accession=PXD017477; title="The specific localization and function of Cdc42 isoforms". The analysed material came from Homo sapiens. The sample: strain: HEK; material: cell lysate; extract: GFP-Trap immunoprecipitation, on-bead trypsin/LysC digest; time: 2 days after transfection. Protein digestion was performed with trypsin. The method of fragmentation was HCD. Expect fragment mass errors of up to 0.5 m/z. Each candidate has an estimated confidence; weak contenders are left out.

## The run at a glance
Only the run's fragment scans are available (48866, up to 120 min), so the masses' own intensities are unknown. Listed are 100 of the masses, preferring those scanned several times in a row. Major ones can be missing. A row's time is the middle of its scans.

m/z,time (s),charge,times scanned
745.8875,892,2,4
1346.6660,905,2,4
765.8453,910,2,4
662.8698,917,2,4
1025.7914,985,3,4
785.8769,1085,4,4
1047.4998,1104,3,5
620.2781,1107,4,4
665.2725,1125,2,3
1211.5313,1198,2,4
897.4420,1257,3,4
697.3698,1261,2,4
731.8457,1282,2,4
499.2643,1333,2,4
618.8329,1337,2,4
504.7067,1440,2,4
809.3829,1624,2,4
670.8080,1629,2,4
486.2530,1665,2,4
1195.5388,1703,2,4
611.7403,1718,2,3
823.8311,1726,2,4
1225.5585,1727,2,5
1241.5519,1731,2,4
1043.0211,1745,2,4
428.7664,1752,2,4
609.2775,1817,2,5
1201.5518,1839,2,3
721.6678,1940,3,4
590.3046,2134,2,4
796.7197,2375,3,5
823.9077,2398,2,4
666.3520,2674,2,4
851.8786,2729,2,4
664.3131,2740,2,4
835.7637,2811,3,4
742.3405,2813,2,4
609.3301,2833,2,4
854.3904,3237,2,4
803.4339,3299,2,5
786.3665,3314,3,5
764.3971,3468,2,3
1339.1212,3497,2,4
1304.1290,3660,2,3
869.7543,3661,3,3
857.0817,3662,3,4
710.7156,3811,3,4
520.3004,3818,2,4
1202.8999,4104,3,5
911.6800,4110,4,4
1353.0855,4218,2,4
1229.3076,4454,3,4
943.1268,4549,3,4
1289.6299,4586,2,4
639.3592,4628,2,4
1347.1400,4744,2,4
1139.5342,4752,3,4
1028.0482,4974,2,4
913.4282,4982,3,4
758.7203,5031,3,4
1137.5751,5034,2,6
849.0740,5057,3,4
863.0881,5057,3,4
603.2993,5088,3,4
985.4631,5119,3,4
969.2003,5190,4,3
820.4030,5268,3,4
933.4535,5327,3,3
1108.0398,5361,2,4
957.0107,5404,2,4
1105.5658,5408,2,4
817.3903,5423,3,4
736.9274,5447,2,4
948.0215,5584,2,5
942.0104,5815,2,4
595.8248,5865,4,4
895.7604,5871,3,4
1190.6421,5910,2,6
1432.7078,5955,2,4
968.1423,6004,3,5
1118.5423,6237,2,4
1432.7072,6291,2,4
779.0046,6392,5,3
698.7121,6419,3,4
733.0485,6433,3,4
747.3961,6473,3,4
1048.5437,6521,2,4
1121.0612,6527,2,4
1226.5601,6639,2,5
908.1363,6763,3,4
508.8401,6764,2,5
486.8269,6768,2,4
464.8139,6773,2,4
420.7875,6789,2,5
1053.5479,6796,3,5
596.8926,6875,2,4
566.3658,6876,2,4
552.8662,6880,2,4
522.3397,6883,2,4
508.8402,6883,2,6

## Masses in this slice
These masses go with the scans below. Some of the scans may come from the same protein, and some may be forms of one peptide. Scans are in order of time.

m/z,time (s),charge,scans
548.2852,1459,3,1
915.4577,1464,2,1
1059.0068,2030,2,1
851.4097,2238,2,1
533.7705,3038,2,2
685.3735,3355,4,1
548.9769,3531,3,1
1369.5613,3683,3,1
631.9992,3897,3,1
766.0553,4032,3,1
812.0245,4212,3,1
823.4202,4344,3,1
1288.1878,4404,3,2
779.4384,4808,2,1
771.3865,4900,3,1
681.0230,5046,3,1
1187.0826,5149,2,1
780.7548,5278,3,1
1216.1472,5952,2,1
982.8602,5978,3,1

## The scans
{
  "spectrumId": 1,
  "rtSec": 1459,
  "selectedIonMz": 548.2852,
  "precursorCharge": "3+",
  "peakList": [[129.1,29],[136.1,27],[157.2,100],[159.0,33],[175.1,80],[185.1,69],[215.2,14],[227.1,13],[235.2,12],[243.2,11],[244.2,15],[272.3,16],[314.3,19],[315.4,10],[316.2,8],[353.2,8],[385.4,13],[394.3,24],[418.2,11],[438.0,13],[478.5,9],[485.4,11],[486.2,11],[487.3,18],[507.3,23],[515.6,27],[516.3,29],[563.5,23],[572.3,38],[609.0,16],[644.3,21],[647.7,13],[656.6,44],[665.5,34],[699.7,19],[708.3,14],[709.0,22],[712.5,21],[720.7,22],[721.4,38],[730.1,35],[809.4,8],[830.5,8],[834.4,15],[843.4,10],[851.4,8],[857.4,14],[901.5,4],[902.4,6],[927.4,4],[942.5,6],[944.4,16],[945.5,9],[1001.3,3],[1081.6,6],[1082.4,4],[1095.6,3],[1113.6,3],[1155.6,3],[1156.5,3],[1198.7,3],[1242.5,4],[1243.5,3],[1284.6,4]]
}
Shortlist:
  ALEWLGADRNEGRR: 99%
From: Serine/threonine-protein kinase mTOR (MTOR, P42345)
What each peak is: 175.1 = y1; 316.2 = y5(2+); 394.3 = y6(2+); 902.4 = y7; 487.3 = y8(2+); 515.6 = y9(2+); 572.3 = y10(2+); 665.5 = y11(2+); 730.1 = y12(2+); 185.1 = b2; 314.3 = b3; 478.5 = y8-H2O(2+); 157.2 = a2 or y1-H2O; 656.6 = b12(2+) or y11-H2O(2+); 159.0 = imm(W)

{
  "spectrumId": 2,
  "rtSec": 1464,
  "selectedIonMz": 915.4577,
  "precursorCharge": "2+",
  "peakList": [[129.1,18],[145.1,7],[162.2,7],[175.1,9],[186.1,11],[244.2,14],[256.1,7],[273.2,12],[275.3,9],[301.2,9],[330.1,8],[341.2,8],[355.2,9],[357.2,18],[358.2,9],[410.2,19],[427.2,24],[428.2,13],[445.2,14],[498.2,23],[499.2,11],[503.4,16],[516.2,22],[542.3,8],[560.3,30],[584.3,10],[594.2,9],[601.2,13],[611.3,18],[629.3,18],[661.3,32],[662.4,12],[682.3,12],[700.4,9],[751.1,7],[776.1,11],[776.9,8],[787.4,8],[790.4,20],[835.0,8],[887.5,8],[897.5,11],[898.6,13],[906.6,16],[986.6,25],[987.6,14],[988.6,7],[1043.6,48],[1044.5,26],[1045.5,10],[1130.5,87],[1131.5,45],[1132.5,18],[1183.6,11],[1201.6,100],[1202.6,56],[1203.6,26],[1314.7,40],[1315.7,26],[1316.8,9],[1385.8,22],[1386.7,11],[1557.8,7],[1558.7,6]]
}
Shortlist:
  SGQGDALASGPVETGPMKK: 99%
From: Serine/threonine-protein kinase mTOR (MTOR, P42345)
What each peak is: 275.3 = y2; 503.4 = y4; 560.3 = y5; 661.3 = y6; 790.4 = y7; 986.6 = y9; 1043.6 = y10; 1130.5 = y11; 1201.6 = y12; 1314.7 = y13; 1385.8 = y14; 751.1 = y15(2+); 1557.8 = y16; 145.1 = b2; 273.2 = b3; 330.1 = b4; 445.2 = b5; 516.2 = b6; 629.3 = b7; 700.4 = b8; 787.4 = b9; 129.1 = y1-H2O; 542.3 = y5-H2O; 1183.6 = y12-H2O; 256.1 = b3-NH3; 427.2 = b5-H2O; 498.2 = b6-H2O; 611.3 = b7-H2O; 682.3 = b8-H2O; 906.6 = prec-H2O(2+); 662.4 = y6 iso1; 987.6 = y9 iso1; 1044.5 = y10 iso1; 1131.5 = y11 iso1; 1202.6 = y12 iso1; 1315.7 = y13 iso1; 1386.7 = y14 iso1; 1558.7 = y16 iso1

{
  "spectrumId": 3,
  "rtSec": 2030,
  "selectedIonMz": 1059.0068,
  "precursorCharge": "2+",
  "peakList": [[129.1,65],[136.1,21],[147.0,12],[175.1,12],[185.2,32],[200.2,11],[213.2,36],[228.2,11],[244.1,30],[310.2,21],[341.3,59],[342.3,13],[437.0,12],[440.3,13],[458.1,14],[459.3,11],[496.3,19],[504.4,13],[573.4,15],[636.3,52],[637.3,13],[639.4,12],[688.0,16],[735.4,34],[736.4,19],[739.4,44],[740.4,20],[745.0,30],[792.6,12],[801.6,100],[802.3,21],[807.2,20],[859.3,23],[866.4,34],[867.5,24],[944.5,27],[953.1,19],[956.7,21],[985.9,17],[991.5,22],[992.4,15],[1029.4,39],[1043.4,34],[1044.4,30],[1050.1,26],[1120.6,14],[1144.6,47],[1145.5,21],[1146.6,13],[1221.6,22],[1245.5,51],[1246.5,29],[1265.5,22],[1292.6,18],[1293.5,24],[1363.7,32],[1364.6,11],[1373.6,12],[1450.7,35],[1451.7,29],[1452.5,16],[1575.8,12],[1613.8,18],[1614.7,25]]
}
Shortlist:
  VLQYYSAATEHDRSWYK: 99%
From: Serine/threonine-protein kinase mTOR (MTOR, P42345)
What each peak is: 147.0 = y1; 310.2 = y2; 496.3 = y3; 739.4 = y5; 991.5 = y7; 1120.6 = y8; 1221.6 = y9; 1292.6 = y10; 1363.7 = y11; 1450.7 = y12; 1613.8 = y13; 953.1 = y15(2+); 213.2 = b2; 341.3 = b3; 504.4 = b4; 129.1 = y1-H2O; 185.2 = a2; 639.4 = a5; 1050.1 = prec-H2O(2+); 136.1 = imm(Y); 740.4 = y5 iso1; 992.4 = y7 iso1; 1364.6 = y11 iso1; 1451.7 = y12 iso1

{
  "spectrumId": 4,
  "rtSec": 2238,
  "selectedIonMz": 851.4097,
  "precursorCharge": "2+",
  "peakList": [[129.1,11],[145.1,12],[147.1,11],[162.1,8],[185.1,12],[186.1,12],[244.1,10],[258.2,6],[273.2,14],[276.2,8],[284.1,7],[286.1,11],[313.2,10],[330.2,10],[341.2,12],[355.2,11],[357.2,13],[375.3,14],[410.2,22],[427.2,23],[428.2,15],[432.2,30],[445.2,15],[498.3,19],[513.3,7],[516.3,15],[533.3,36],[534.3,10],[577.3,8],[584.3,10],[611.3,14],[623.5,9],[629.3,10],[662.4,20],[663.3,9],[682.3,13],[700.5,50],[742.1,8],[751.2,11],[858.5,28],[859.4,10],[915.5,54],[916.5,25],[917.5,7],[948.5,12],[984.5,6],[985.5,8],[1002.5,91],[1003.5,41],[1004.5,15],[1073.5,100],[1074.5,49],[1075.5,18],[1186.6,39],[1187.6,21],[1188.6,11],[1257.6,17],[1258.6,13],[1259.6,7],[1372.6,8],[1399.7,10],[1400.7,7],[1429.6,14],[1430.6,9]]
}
Relative to scan 2, this peptide measures about 128.10 Da lighter. Shared peaks include scan 2's b2, b3, b4, b5, b6, b7 and b8. Shifted by that mass: that scan's y2 to 147.1 (y1 here), y4 to 375.3 (y3 here), y5 to 432.2 (y4 here), y6 to 533.3 (y5 here), y7 to 662.4 (y6 here).
Shortlist:
  SGQGDALASGPVETGPMK: 99%
From: Serine/threonine-protein kinase mTOR (MTOR, P42345)
What each peak is: 147.1 = y1; 375.3 = y3; 432.2 = y4; 533.3 = y5; 662.4 = y6; 858.5 = y8; 915.5 = y9; 1002.5 = y10; 1073.5 = y11; 1186.6 = y12; 1257.6 = y13; 1372.6 = y14; 1429.6 = y15; 145.1 = b2; 273.2 = b3; 330.2 = b4; 445.2 = b5; 516.3 = b6; 629.3 = b7; 700.5 = b8; 129.1 = y1-H2O; 357.2 = y3-H2O; 984.5 = y10-H2O; 985.5 = y10-NH3; 313.2 = b4-NH3; 427.2 = b5-H2O; 498.3 = b6-H2O; 611.3 = b7-H2O; 682.3 = b8-H2O; 534.3 = y5 iso1; 663.3 = y6 iso1; 859.4 = y8 iso1; 916.5 = y9 iso1; 1003.5 = y10 iso1; 1074.5 = y11 iso1; 1187.6 = y12 iso1; 1258.6 = y13 iso1; 1430.6 = y15 iso1

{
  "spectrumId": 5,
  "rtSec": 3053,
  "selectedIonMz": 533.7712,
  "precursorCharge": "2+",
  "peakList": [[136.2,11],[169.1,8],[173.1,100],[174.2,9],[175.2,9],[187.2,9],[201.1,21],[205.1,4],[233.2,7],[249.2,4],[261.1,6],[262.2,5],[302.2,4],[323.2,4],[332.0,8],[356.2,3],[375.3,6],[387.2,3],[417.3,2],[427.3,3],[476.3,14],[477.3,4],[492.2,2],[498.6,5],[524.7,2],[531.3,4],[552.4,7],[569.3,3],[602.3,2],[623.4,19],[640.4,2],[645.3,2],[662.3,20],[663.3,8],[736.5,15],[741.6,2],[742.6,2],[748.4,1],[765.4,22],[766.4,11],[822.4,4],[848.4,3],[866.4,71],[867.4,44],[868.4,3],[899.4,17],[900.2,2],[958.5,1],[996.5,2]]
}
Shortlist:
  SITCWTLSR: 90%
From: Transportin-1 (TNPO1, Q92973)
What each peak is: 175.2 = y1; 262.2 = y2; 375.3 = y3; 476.3 = y4; 662.3 = y5; 765.4 = y6; 866.4 = y7; 201.1 = b2; 302.2 = b3; 645.3 = y5-NH3; 748.4 = y6-NH3; 848.4 = y7-H2O; 387.2 = b4-H2O; 173.1 = a2; 477.3 = y4 iso1; 663.3 = y5 iso1; 766.4 = y6 iso1; 867.4 = y7 iso1

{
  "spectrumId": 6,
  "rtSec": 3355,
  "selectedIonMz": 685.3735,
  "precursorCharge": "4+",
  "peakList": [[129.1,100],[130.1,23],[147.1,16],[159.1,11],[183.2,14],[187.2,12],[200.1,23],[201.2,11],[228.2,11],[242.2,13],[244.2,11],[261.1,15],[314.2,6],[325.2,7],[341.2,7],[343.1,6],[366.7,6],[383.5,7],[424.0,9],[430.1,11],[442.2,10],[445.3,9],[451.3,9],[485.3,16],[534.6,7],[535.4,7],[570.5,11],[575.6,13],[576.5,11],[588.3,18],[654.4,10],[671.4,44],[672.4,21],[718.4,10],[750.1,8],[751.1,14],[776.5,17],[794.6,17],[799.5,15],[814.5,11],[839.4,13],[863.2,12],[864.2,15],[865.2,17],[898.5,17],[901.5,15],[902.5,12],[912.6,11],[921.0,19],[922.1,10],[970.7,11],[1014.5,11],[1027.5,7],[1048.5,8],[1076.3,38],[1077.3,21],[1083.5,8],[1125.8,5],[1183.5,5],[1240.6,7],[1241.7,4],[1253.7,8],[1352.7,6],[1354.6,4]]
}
Shortlist:
  KTGTTVPESIHSFIGDGLVKPEALNK: 99%
From: Serine/threonine-protein kinase mTOR (MTOR, P42345)
What each peak is: 147.1 = y1; 261.1 = y2; 445.3 = y4; 671.4 = y6; 799.5 = y7; 898.5 = y8; 1240.6 = y12; 751.1 = y14(2+); 794.6 = y15(2+); 863.2 = y16(2+); 1027.5 = y19(2+); 1076.3 = y20(2+); 1125.8 = y21(2+); 588.3 = b6; 343.1 = b7(2+); 814.5 = b8; 901.5 = b9; 451.3 = b9(2+); 1014.5 = b10; 750.1 = b14(2+); 921.0 = b18(2+); 970.7 = b19(2+); 1083.5 = b21(2+); 129.1 = y1-H2O; 244.2 = y2-NH3; 654.4 = y6-NH3; 672.4 = y6 iso1; 1241.7 = y12 iso1

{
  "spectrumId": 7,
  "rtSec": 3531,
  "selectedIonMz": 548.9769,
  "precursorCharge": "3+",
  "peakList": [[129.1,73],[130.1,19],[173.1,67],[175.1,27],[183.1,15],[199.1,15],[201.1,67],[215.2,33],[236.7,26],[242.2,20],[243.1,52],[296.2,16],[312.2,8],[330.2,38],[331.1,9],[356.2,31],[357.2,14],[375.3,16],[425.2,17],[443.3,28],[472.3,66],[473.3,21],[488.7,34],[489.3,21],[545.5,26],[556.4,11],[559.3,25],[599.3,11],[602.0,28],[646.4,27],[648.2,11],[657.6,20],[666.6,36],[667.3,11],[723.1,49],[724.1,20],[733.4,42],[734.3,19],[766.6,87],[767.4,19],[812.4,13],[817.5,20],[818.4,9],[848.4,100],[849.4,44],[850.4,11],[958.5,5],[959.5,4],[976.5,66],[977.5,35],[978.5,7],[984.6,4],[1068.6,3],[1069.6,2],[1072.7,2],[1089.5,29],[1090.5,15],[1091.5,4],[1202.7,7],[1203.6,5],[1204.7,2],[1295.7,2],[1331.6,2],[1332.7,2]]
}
Shortlist:
  LSLELLKDSSSPSLR: 99%
From: Serine/threonine-protein kinase mTOR (MTOR, P42345)
What each peak is: 175.1 = y1; 375.3 = y3; 472.3 = y4; 236.7 = y4(2+); 559.3 = y5; 646.4 = y6; 733.4 = y7; 848.4 = y8; 976.5 = y9; 488.7 = y9(2+); 1089.5 = y10; 545.5 = y10(2+); 1202.7 = y11; 602.0 = y11(2+); 1331.6 = y12; 666.6 = y12(2+); 723.1 = y13(2+); 766.6 = y14(2+); 201.1 = b2; 443.3 = b4; 556.4 = b5; 958.5 = y9-H2O; 657.6 = y12-H2O(2+); 183.1 = b2-H2O; 296.2 = b3-H2O; 1068.6 = b10-H2O; 173.1 = a2; 425.2 = b4-H2O or y8(2+); 473.3 = y4 iso1; 734.3 = y7 iso1; 849.4 = y8 iso1; 977.5 = y9 iso1; 1090.5 = y10 iso1; 1203.6 = y11 iso1

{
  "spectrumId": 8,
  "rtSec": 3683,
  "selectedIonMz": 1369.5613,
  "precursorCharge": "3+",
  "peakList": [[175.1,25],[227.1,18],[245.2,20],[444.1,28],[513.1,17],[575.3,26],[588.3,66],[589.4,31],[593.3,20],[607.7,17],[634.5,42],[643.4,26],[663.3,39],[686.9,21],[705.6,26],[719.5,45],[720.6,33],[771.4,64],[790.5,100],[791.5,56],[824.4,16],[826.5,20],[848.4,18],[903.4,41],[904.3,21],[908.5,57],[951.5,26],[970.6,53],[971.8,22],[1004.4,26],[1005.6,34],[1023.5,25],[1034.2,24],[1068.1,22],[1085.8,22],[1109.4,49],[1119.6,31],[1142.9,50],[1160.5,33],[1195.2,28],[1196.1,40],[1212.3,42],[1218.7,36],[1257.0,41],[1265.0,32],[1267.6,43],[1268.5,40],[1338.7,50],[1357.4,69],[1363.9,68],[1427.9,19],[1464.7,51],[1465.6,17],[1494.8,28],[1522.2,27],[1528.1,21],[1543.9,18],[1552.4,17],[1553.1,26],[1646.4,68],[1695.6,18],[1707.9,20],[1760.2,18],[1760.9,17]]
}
Shortlist:
  SRTVAQQHDEDGIEEEDDDDDEIDDDDTISDWNLR with an M+1 precursor: 75%
  something unlisted: 25%
From: Transportin-1 (TNPO1, Q92973), if the peptide is right
What each peak is: 175.1 = y1; 588.3 = y4; 790.5 = y6; 903.4 = y7; 1004.4 = y8; 1119.6 = y9; 1464.7 = y12; 643.4 = b6; 771.4 = b7; 908.5 = b8; 1023.5 = b9; 1267.6 = b11; 634.5 = b11(2+); 719.5 = b13(2+); 848.4 = b15(2+); 970.6 = b17(2+); 1085.8 = b19(2+); 1142.9 = b20(2+); 1265.0 = b22(2+); 227.1 = b2-NH3; 589.4 = y4 iso1; 791.5 = y6 iso1; 904.3 = y7 iso1; 1268.5 = b11 iso1; 1465.6 = y12 iso1

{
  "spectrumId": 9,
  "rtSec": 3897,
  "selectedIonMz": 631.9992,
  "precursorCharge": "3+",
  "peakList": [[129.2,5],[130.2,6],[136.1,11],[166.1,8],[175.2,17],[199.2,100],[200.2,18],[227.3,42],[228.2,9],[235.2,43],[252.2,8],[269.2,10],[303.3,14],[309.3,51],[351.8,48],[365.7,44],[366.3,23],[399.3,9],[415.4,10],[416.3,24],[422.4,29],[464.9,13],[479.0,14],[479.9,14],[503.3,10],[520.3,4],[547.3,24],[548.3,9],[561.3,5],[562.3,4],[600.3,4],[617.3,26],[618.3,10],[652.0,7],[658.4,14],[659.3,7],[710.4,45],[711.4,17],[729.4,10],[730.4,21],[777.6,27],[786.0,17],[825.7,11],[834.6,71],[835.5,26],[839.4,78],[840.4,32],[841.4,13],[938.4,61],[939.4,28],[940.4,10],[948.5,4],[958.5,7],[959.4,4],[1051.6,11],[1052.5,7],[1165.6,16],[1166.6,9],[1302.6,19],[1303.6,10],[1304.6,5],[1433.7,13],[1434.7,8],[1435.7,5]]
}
Shortlist:
  LLPHMHNIVEYMLQR: 99%
From: Transportin-1 (TNPO1, Q92973)
What each peak is: 175.2 = y1; 303.3 = y2; 416.3 = y3; 547.3 = y4; 710.4 = y5; 839.4 = y6; 938.4 = y7; 1051.6 = y8; 1165.6 = y9; 1302.6 = y10; 652.0 = y10(2+); 1433.7 = y11; 786.0 = y12(2+); 834.6 = y13(2+); 227.3 = b2; 729.4 = b6; 365.7 = b6(2+); 422.4 = b7(2+); 479.0 = b8(2+); 399.3 = y3-NH3; 825.7 = y13-H2O(2+); 199.2 = a2; 136.1 = imm(Y); 548.3 = y4 iso1; 840.4 = y6 iso1; 939.4 = y7 iso1; 1052.5 = y8 iso1; 1166.6 = y9 iso1; 1303.6 = y10 iso1; 1434.7 = y11 iso1

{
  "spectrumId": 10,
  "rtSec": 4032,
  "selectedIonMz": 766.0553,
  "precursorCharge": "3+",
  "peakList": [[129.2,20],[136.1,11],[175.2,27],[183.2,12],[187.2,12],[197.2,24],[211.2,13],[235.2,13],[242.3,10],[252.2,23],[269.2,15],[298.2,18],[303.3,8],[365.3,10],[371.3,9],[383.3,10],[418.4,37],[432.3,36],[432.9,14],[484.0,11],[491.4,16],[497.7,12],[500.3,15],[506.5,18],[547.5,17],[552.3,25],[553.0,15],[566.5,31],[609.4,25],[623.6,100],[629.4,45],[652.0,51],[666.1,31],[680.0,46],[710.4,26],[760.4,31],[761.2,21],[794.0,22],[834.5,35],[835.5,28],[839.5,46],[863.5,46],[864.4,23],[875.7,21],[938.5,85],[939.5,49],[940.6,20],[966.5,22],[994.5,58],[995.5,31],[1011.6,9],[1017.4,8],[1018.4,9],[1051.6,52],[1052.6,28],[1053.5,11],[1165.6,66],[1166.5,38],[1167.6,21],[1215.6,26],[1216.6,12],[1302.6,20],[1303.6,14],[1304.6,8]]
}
Against scan 9, the neutral mass is about 402.17 Da heavier. Recurring here: that scan's y5, y6, y7, y8, y9, y10, y10(2+) and y13(2+). Moved by the same mass, divided by the ion's charge: scan 9's b2 to 629.4 (b5 here), b6(2+) to 566.5 (b9(2+) here), b7(2+) to 623.6 (b10(2+) here), b8(2+) to 680.0 (b11(2+) here).
Shortlist:
  MDRLLPHMHNIVEYMLQR: 99%
From: Transportin-1 (TNPO1, Q92973)
What each peak is: 175.2 = y1; 303.3 = y2; 710.4 = y5; 839.5 = y6; 938.5 = y7; 1051.6 = y8; 1165.6 = y9; 1302.6 = y10; 652.0 = y10(2+); 834.5 = y13(2+); 629.4 = b5; 863.5 = b7; 432.3 = b7(2+); 994.5 = b8; 497.7 = b8(2+); 566.5 = b9(2+); 623.6 = b10(2+); 680.0 = b11(2+); 794.0 = b13(2+); 875.7 = b14(2+); 966.5 = a8; 760.4 = prec-H2O(3+); 136.1 = imm(Y); 864.4 = b7 iso1; 939.5 = y7 iso1; 995.5 = b8 iso1; 1052.6 = y8 iso1; 1166.5 = y9 iso1; 1303.6 = y10 iso1

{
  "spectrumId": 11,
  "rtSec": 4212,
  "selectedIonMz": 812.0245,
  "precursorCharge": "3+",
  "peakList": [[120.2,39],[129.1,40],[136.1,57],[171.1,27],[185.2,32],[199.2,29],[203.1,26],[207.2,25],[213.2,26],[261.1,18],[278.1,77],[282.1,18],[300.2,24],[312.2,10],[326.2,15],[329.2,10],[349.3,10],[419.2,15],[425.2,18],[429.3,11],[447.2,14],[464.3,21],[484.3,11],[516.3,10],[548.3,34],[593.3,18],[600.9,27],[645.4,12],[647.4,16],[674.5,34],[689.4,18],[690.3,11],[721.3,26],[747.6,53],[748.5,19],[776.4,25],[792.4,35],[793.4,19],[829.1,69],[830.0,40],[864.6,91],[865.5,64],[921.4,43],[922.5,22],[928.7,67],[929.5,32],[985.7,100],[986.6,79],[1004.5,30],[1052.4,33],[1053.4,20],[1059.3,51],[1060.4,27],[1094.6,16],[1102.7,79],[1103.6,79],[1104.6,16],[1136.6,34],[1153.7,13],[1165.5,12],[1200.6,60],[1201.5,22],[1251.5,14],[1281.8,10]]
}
Shortlist:
  ETSFNQAYGRDLMEAQEWCR: 90%
From: Serine/threonine-protein kinase mTOR (MTOR, P42345)
What each peak is: 278.1 = y2; 464.3 = y3; 593.3 = y4; 721.3 = y5; 792.4 = y6; 1052.4 = y8; 1165.5 = y9; 747.6 = y12(2+); 829.1 = y13(2+); 864.6 = y14(2+); 928.7 = y15(2+); 985.7 = y16(2+); 1059.3 = y17(2+); 1102.7 = y18(2+); 261.1 = y2-NH3; 213.2 = b2-H2O; 300.2 = b3-H2O; 689.4 = b6-H2O; 1251.5 = b11-H2O; 203.1 = a2; 447.2 = b4-H2O or y3-NH3; 921.4 = y7 or b16(2+); 120.2 = imm(F); 136.1 = imm(Y); 793.4 = y6 iso1; 1053.4 = y8 iso1

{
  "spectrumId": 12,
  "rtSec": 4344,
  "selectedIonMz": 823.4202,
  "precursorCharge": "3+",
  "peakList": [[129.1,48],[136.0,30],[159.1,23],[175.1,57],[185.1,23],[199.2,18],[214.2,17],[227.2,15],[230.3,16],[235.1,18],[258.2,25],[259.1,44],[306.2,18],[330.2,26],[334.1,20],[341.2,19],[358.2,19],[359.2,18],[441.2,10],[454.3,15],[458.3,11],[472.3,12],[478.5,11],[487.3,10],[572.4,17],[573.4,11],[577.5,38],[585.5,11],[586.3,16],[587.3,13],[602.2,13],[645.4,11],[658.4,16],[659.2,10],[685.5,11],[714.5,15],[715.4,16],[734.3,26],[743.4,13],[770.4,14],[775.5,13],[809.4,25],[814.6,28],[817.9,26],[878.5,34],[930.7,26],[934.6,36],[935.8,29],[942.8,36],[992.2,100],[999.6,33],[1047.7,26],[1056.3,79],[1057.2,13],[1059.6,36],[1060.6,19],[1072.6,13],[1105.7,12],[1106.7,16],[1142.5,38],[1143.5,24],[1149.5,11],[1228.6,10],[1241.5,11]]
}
Shortlist:
  SGNVKDLTQAWDLYYHVFRR: 99%
From: Serine/threonine-protein kinase mTOR (MTOR, P42345)
What each peak is: 175.1 = y1; 478.5 = y3; 577.5 = y4; 934.6 = y14(2+); 992.2 = y15(2+); 1056.3 = y16(2+); 1105.7 = y17(2+); 775.5 = y18(3+); 259.1 = b3; 358.2 = b4; 472.3 = b9(2+); 658.4 = b12(2+); 341.2 = b4-NH3; 458.3 = a5; 714.5 = y5 or b7; 136.0 = imm(Y); 159.1 = imm(W)

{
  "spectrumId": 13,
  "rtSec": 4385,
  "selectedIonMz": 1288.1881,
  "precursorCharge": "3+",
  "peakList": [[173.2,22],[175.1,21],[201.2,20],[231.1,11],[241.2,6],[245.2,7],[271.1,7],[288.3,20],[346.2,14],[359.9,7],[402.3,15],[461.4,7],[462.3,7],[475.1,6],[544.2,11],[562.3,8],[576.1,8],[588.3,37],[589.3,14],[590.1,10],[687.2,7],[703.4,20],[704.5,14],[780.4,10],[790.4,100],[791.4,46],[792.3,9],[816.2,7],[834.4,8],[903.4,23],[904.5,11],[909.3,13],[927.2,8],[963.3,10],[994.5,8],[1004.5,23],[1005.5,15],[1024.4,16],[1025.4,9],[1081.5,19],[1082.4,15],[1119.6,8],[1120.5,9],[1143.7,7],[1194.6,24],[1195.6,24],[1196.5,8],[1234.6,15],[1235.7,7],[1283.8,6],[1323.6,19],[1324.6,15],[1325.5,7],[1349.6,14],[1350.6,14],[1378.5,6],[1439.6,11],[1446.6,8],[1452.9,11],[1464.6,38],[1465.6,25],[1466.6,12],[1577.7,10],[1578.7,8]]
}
Shortlist:
  TVAQQHDEDGIEEEDDDDDEIDDDDTISDWNLR: 99%
From: Transportin-1 (TNPO1, Q92973)
What each peak is: 175.1 = y1; 288.3 = y2; 402.3 = y3; 588.3 = y4; 703.4 = y5; 790.4 = y6; 903.4 = y7; 1004.5 = y8; 1119.6 = y9; 1234.6 = y10; 1349.6 = y11; 1464.6 = y12; 1577.7 = y13; 201.2 = b2; 780.4 = b7; 909.3 = b8; 1024.4 = b9; 1081.5 = b10; 1194.6 = b11; 1323.6 = b12; 1143.7 = b20(2+); 271.1 = y2-NH3; 1446.6 = y12-H2O; 173.2 = a2; 589.3 = y4 iso1; 791.4 = y6 iso1; 904.5 = y7 iso1; 1005.5 = y8 iso1; 1025.4 = b9 iso1; 1082.4 = b10 iso1; 1235.7 = y10 iso1; 1324.6 = b12 iso1; 1350.6 = y11 iso1; 1465.6 = y12 iso1; 1578.7 = y13 iso1

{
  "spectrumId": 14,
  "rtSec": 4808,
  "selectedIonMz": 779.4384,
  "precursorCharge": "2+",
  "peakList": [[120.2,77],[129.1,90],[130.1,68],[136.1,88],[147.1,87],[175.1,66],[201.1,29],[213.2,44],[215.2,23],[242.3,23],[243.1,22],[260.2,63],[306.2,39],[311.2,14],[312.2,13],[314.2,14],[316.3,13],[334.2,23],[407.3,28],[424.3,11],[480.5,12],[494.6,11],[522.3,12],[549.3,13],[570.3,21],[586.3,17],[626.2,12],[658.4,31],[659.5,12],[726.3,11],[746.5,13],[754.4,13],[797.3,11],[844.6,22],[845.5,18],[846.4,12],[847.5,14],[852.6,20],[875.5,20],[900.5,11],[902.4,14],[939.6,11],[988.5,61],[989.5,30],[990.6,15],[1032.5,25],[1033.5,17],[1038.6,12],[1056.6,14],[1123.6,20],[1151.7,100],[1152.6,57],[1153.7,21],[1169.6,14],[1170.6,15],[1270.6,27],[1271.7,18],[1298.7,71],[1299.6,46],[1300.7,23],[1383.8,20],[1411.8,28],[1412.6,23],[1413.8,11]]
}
Shortlist:
  LEALREYLYFLK: 99%
From: Keratin, type II cytoskeletal 78 (KRT78, Q8N1N4) (or a close relative), a common contaminant
What each peak is: 147.1 = y1; 260.2 = y2; 407.3 = y3; 570.3 = y4; 658.4 = y10(2+); 314.2 = b3; 875.5 = b7; 988.5 = b8; 1151.7 = b9; 1298.7 = b10; 1411.8 = b11; 129.1 = y1-H2O; 242.3 = y2-H2O; 215.2 = a2; 847.5 = a7; 1123.6 = a9; 120.2 = imm(F); 136.1 = imm(Y); 989.5 = b8 iso1; 1152.6 = b9 iso1; 1299.6 = b10 iso1; 1412.6 = b11 iso1

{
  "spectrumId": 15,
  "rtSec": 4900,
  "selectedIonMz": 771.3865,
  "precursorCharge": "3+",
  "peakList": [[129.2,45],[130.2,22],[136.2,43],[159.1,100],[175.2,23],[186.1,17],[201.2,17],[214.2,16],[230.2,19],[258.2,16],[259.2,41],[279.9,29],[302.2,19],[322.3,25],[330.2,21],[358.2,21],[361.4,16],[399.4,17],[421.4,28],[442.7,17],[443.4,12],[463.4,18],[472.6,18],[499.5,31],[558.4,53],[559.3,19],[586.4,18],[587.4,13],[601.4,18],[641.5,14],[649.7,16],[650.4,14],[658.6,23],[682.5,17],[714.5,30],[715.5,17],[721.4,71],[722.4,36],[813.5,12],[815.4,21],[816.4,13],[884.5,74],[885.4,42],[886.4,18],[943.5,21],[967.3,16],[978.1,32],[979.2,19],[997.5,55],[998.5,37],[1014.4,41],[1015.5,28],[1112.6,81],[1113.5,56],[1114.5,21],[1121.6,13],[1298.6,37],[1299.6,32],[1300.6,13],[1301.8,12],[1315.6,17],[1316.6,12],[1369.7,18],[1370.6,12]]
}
Compared with scan 12, this peptide measures about 156.10 Da lighter. Shared peaks include that scan's b3, b4, b9(2+), b12(2+) and y1. Shifted by that mass, divided by the ion's charge: that scan's y3 to 322.3 (y2 here), y4 to 421.4 (y3 here), y16(2+) to 978.1 (y15(2+) here).
Shortlist:
  SGNVKDLTQAWDLYYHVFR: 99%
From: Serine/threonine-protein kinase mTOR (MTOR, P42345)
What each peak is: 175.2 = y1; 322.3 = y2; 421.4 = y3; 558.4 = y4; 279.9 = y4(2+); 721.4 = y5; 361.4 = y5(2+); 884.5 = y6; 442.7 = y6(2+); 997.5 = y7; 1112.6 = y8; 1298.6 = y9; 1369.7 = y10; 978.1 = y15(2+); 259.2 = b3; 358.2 = b4; 714.5 = b7; 815.4 = b8; 943.5 = b9; 472.6 = b9(2+); 1014.4 = b10; 1315.6 = b12; 658.6 = b12(2+); 463.4 = b9-H2O(2+); 330.2 = a4; 499.5 = y7(2+) or b10-NH3(2+); 136.2 = imm(Y); 159.1 = imm(W); 559.3 = y4 iso1; 715.5 = b7 iso1; 722.4 = y5 iso1; 816.4 = b8 iso1; 885.4 = y6 iso1; 998.5 = y7 iso1; 1015.5 = b10 iso1; 1113.5 = y8 iso1; 1299.6 = y9 iso1; 1316.6 = b12 iso1; 1370.6 = y10 iso1

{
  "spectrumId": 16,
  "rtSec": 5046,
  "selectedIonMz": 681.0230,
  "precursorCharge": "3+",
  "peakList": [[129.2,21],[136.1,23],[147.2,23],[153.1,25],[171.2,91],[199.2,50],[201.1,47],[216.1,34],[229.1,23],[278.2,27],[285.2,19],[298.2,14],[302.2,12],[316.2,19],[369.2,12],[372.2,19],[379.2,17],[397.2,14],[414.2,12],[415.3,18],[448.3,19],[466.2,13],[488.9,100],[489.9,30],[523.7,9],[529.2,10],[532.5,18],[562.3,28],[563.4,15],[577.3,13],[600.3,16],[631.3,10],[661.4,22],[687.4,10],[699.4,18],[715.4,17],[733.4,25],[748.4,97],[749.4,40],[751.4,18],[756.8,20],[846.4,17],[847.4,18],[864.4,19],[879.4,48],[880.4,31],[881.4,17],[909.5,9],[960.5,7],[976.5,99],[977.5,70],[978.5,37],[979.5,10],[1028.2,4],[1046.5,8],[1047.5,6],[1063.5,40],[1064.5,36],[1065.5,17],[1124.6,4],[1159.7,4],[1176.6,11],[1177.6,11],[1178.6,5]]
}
Shortlist:
  SYPDVSVDISM[+15.9949]LSSLGKVK: 95%
From: Bromodomain-containing protein 9 (BRD9, Q9H8M2)
What each peak is: 147.2 = y1; 216.1 = y4(2+); 847.4 = y16(2+); 562.3 = b5; 748.4 = b7; 976.5 = b9; 488.9 = b9(2+); 1063.5 = b10; 532.5 = b10(2+); 129.2 = y1-H2O; 229.1 = y2-NH3; 960.5 = y9-H2O; 631.3 = b6-H2O or y6; 136.1 = imm(Y)

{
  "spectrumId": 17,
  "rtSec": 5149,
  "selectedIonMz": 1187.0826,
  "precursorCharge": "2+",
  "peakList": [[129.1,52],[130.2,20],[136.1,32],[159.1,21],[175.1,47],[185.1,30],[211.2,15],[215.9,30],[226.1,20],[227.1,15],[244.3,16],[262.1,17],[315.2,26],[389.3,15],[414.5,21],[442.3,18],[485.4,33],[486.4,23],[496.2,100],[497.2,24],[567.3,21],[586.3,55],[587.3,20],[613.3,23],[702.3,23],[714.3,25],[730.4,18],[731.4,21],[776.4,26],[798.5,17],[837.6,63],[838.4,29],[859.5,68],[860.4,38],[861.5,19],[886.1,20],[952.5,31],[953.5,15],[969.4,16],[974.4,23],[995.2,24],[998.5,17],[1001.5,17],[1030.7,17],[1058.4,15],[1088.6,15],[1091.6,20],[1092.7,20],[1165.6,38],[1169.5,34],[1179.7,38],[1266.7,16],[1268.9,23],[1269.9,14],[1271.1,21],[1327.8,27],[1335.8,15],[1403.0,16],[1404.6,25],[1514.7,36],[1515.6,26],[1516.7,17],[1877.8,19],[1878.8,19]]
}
Shortlist:
  AALETVDRLTESLDFTDYASR: 99%
From: Serine/threonine-protein kinase mTOR (MTOR, P42345)
What each peak is: 175.1 = y1; 262.1 = y2; 496.2 = y4; 859.5 = y7; 974.4 = y8; 1404.6 = y12; 837.6 = y14(2+); 995.2 = y17(2+); 1514.7 = b14; 1877.8 = b17; 315.2 = y3-H2O; 886.1 = y15-H2O(2+); 567.3 = b6-H2O; 952.5 = b9-NH3; 136.1 = imm(Y); 497.2 = y4 iso1; 860.4 = y7 iso1; 953.5 = b9-NH3 iso1; 1515.6 = b14 iso1; 1878.8 = b17 iso1

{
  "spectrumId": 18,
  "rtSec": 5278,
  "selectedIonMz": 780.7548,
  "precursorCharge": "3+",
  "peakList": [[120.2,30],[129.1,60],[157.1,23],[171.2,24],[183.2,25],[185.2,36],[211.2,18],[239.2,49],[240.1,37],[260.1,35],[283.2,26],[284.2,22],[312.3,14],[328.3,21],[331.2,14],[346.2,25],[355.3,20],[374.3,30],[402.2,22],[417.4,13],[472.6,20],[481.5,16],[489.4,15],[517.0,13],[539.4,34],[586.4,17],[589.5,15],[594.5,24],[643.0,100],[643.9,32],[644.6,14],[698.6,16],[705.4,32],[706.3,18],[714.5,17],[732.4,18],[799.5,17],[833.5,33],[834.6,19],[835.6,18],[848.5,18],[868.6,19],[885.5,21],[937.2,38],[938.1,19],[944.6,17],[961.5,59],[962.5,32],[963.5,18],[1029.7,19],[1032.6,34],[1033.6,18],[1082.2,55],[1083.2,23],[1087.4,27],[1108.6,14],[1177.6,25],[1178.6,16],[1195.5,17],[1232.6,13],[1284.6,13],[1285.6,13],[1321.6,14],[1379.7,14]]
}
Shortlist:
  AVLALHQDLFSLAQQCIDKAR: 90%
From: Serine/threonine-protein kinase mTOR (MTOR, P42345)
What each peak is: 374.3 = y3; 489.4 = y4; 705.4 = y6; 833.5 = y7; 417.4 = y7(2+); 961.5 = y8; 1032.6 = y9; 517.0 = y9(2+); 1232.6 = y11; 868.6 = y15(2+); 937.2 = y16(2+); 171.2 = b2; 355.3 = b4; 848.5 = b8; 1108.6 = b10; 1195.5 = b11; 157.1 = y1-H2O; 589.5 = b11-H2O(2+); 481.5 = b9(2+) or y8(2+); 944.6 = b9-NH3 or y8-NH3; 1379.7 = y12 or b13; 120.2 = imm(F); 706.3 = y6 iso1; 834.6 = y7 iso1; 962.5 = y8 iso1; 1033.6 = y9 iso1

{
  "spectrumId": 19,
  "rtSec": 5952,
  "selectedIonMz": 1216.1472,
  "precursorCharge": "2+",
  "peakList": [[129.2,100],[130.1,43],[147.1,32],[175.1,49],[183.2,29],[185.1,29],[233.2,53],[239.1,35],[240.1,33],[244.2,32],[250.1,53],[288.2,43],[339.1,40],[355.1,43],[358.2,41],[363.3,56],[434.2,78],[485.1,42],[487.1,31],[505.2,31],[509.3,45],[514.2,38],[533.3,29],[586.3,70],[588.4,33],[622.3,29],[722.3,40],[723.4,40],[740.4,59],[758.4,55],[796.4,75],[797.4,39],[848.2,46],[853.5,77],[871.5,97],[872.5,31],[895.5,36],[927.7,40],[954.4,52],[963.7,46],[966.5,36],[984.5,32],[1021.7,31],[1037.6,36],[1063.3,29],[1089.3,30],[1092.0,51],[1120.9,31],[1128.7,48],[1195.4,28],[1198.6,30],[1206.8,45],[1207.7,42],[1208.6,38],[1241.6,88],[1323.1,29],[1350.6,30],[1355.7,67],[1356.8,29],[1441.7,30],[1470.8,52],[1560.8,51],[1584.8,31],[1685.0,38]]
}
Shortlist:
  LFEDELTLDNLTRPQLVALCK: 90%
From: Mitochondrial proton/calcium exchanger protein (LETM1, O95202)
What each peak is: 147.1 = y1; 250.1 = y2; 363.3 = y3; 434.2 = y4; 533.3 = y5; 871.5 = y8; 1128.7 = y10; 1241.6 = y11; 1355.7 = y12; 1470.8 = y13; 1685.0 = y15; 1021.7 = y18(2+); 505.2 = b4; 1560.8 = b13; 129.2 = y1-H2O; 853.5 = y8-H2O; 487.1 = b4-H2O; 233.2 = a2; 872.5 = y8 iso1; 1356.8 = y12 iso1

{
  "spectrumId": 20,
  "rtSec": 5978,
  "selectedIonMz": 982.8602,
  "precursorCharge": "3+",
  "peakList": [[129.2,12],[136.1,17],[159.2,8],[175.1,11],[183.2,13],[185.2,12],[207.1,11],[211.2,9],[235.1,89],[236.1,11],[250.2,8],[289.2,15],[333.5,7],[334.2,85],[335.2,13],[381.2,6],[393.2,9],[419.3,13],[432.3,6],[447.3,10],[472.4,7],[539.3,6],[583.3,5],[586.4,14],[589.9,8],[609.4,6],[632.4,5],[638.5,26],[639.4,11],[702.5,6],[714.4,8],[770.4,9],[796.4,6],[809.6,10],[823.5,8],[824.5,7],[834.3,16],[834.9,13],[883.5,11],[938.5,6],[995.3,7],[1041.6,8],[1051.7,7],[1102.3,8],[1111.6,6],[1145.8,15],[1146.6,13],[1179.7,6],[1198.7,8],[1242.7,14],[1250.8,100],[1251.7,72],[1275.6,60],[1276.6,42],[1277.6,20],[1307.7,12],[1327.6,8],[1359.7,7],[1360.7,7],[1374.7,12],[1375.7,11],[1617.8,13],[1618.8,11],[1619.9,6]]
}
Shortlist:
  YAVIPLSTNSGLIGWVPHCDTLHALIR: 90%
From: Serine/threonine-protein kinase mTOR (MTOR, P42345)
What each peak is: 175.1 = y1; 472.4 = y4; 609.4 = y5; 823.5 = y7; 938.5 = y8; 1041.6 = y9; 589.9 = y10(2+); 1275.6 = y11; 638.5 = y11(2+); 1374.7 = y12; 1617.8 = y14; 809.6 = y14(2+); 1051.7 = y19(2+); 1102.3 = y20(2+); 1145.8 = y21(2+); 1250.8 = y23(2+); 834.3 = y23(3+); 1307.7 = y24(2+); 235.1 = b2; 334.2 = b3; 447.3 = b4; 1198.7 = b12-H2O; 207.1 = a2; 419.3 = a4; 136.1 = imm(Y); 159.2 = imm(W); 1276.6 = y11 iso1; 1375.7 = y12 iso1; 1618.8 = y14 iso1

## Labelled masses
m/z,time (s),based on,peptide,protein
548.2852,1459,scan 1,ALEWLGADRNEGRR,MTOR
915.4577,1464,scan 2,SGQGDALASGPVETGPMKK,MTOR
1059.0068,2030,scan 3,VLQYYSAATEHDRSWYK,MTOR
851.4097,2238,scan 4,SGQGDALASGPVETGPMK,MTOR
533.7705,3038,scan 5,SITCWTLSR,TNPO1
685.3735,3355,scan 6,KTGTTVPESIHSFIGDGLVKPEALNK,MTOR
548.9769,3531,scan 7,LSLELLKDSSSPSLR,MTOR
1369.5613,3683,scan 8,SRTVAQQHDEDGIEEEDDDDDEIDDDDTISDWNLR with an M+1 precursor (uncertain),"TNPO1, if the peptide is right"
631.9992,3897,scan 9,LLPHMHNIVEYMLQR,TNPO1
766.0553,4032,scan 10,MDRLLPHMHNIVEYMLQR,TNPO1
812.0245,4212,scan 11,ETSFNQAYGRDLMEAQEWCR,MTOR
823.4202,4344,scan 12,SGNVKDLTQAWDLYYHVFRR,MTOR
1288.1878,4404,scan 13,TVAQQHDEDGIEEEDDDDDEIDDDDTISDWNLR,TNPO1
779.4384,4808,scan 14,LEALREYLYFLK,"KRT78 (or a close relative), a contaminant"
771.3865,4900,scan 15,SGNVKDLTQAWDLYYHVFR,MTOR
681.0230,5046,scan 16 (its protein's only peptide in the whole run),SYPDVSVDISM[+15.9949]LSSLGKVK,BRD9 (rests on one peptide)
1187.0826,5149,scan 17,AALETVDRLTESLDFTDYASR,MTOR
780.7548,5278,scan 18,AVLALHQDLFSLAQQCIDKAR,MTOR
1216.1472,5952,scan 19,LFEDELTLDNLTRPQLVALCK,LETM1
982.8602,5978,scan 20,YAVIPLSTNSGLIGWVPHCDTLHALIR,MTOR

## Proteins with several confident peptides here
- Scans 1, 2, 3, 4, 6, 7, 11, 12, 15, 17, 18 and 20: 12 peptides of Serine/threonine-protein kinase mTOR (MTOR, P42345). These scans cover residues 152-165, 1134-1154, 1239-1257, 1287-1301, 1548-1568, 1772-1788, 2067-2086, 2091-2110, 2225-2251 and 2470-2495 of its 2549 residues.
- Scans 5, 9, 10 and 13: 4 peptides of Transportin-1 (TNPO1, Q92973). These scans cover residues 255-272, 352-384 and 464-472 of its 898 residues. Scan 8 may belong here too.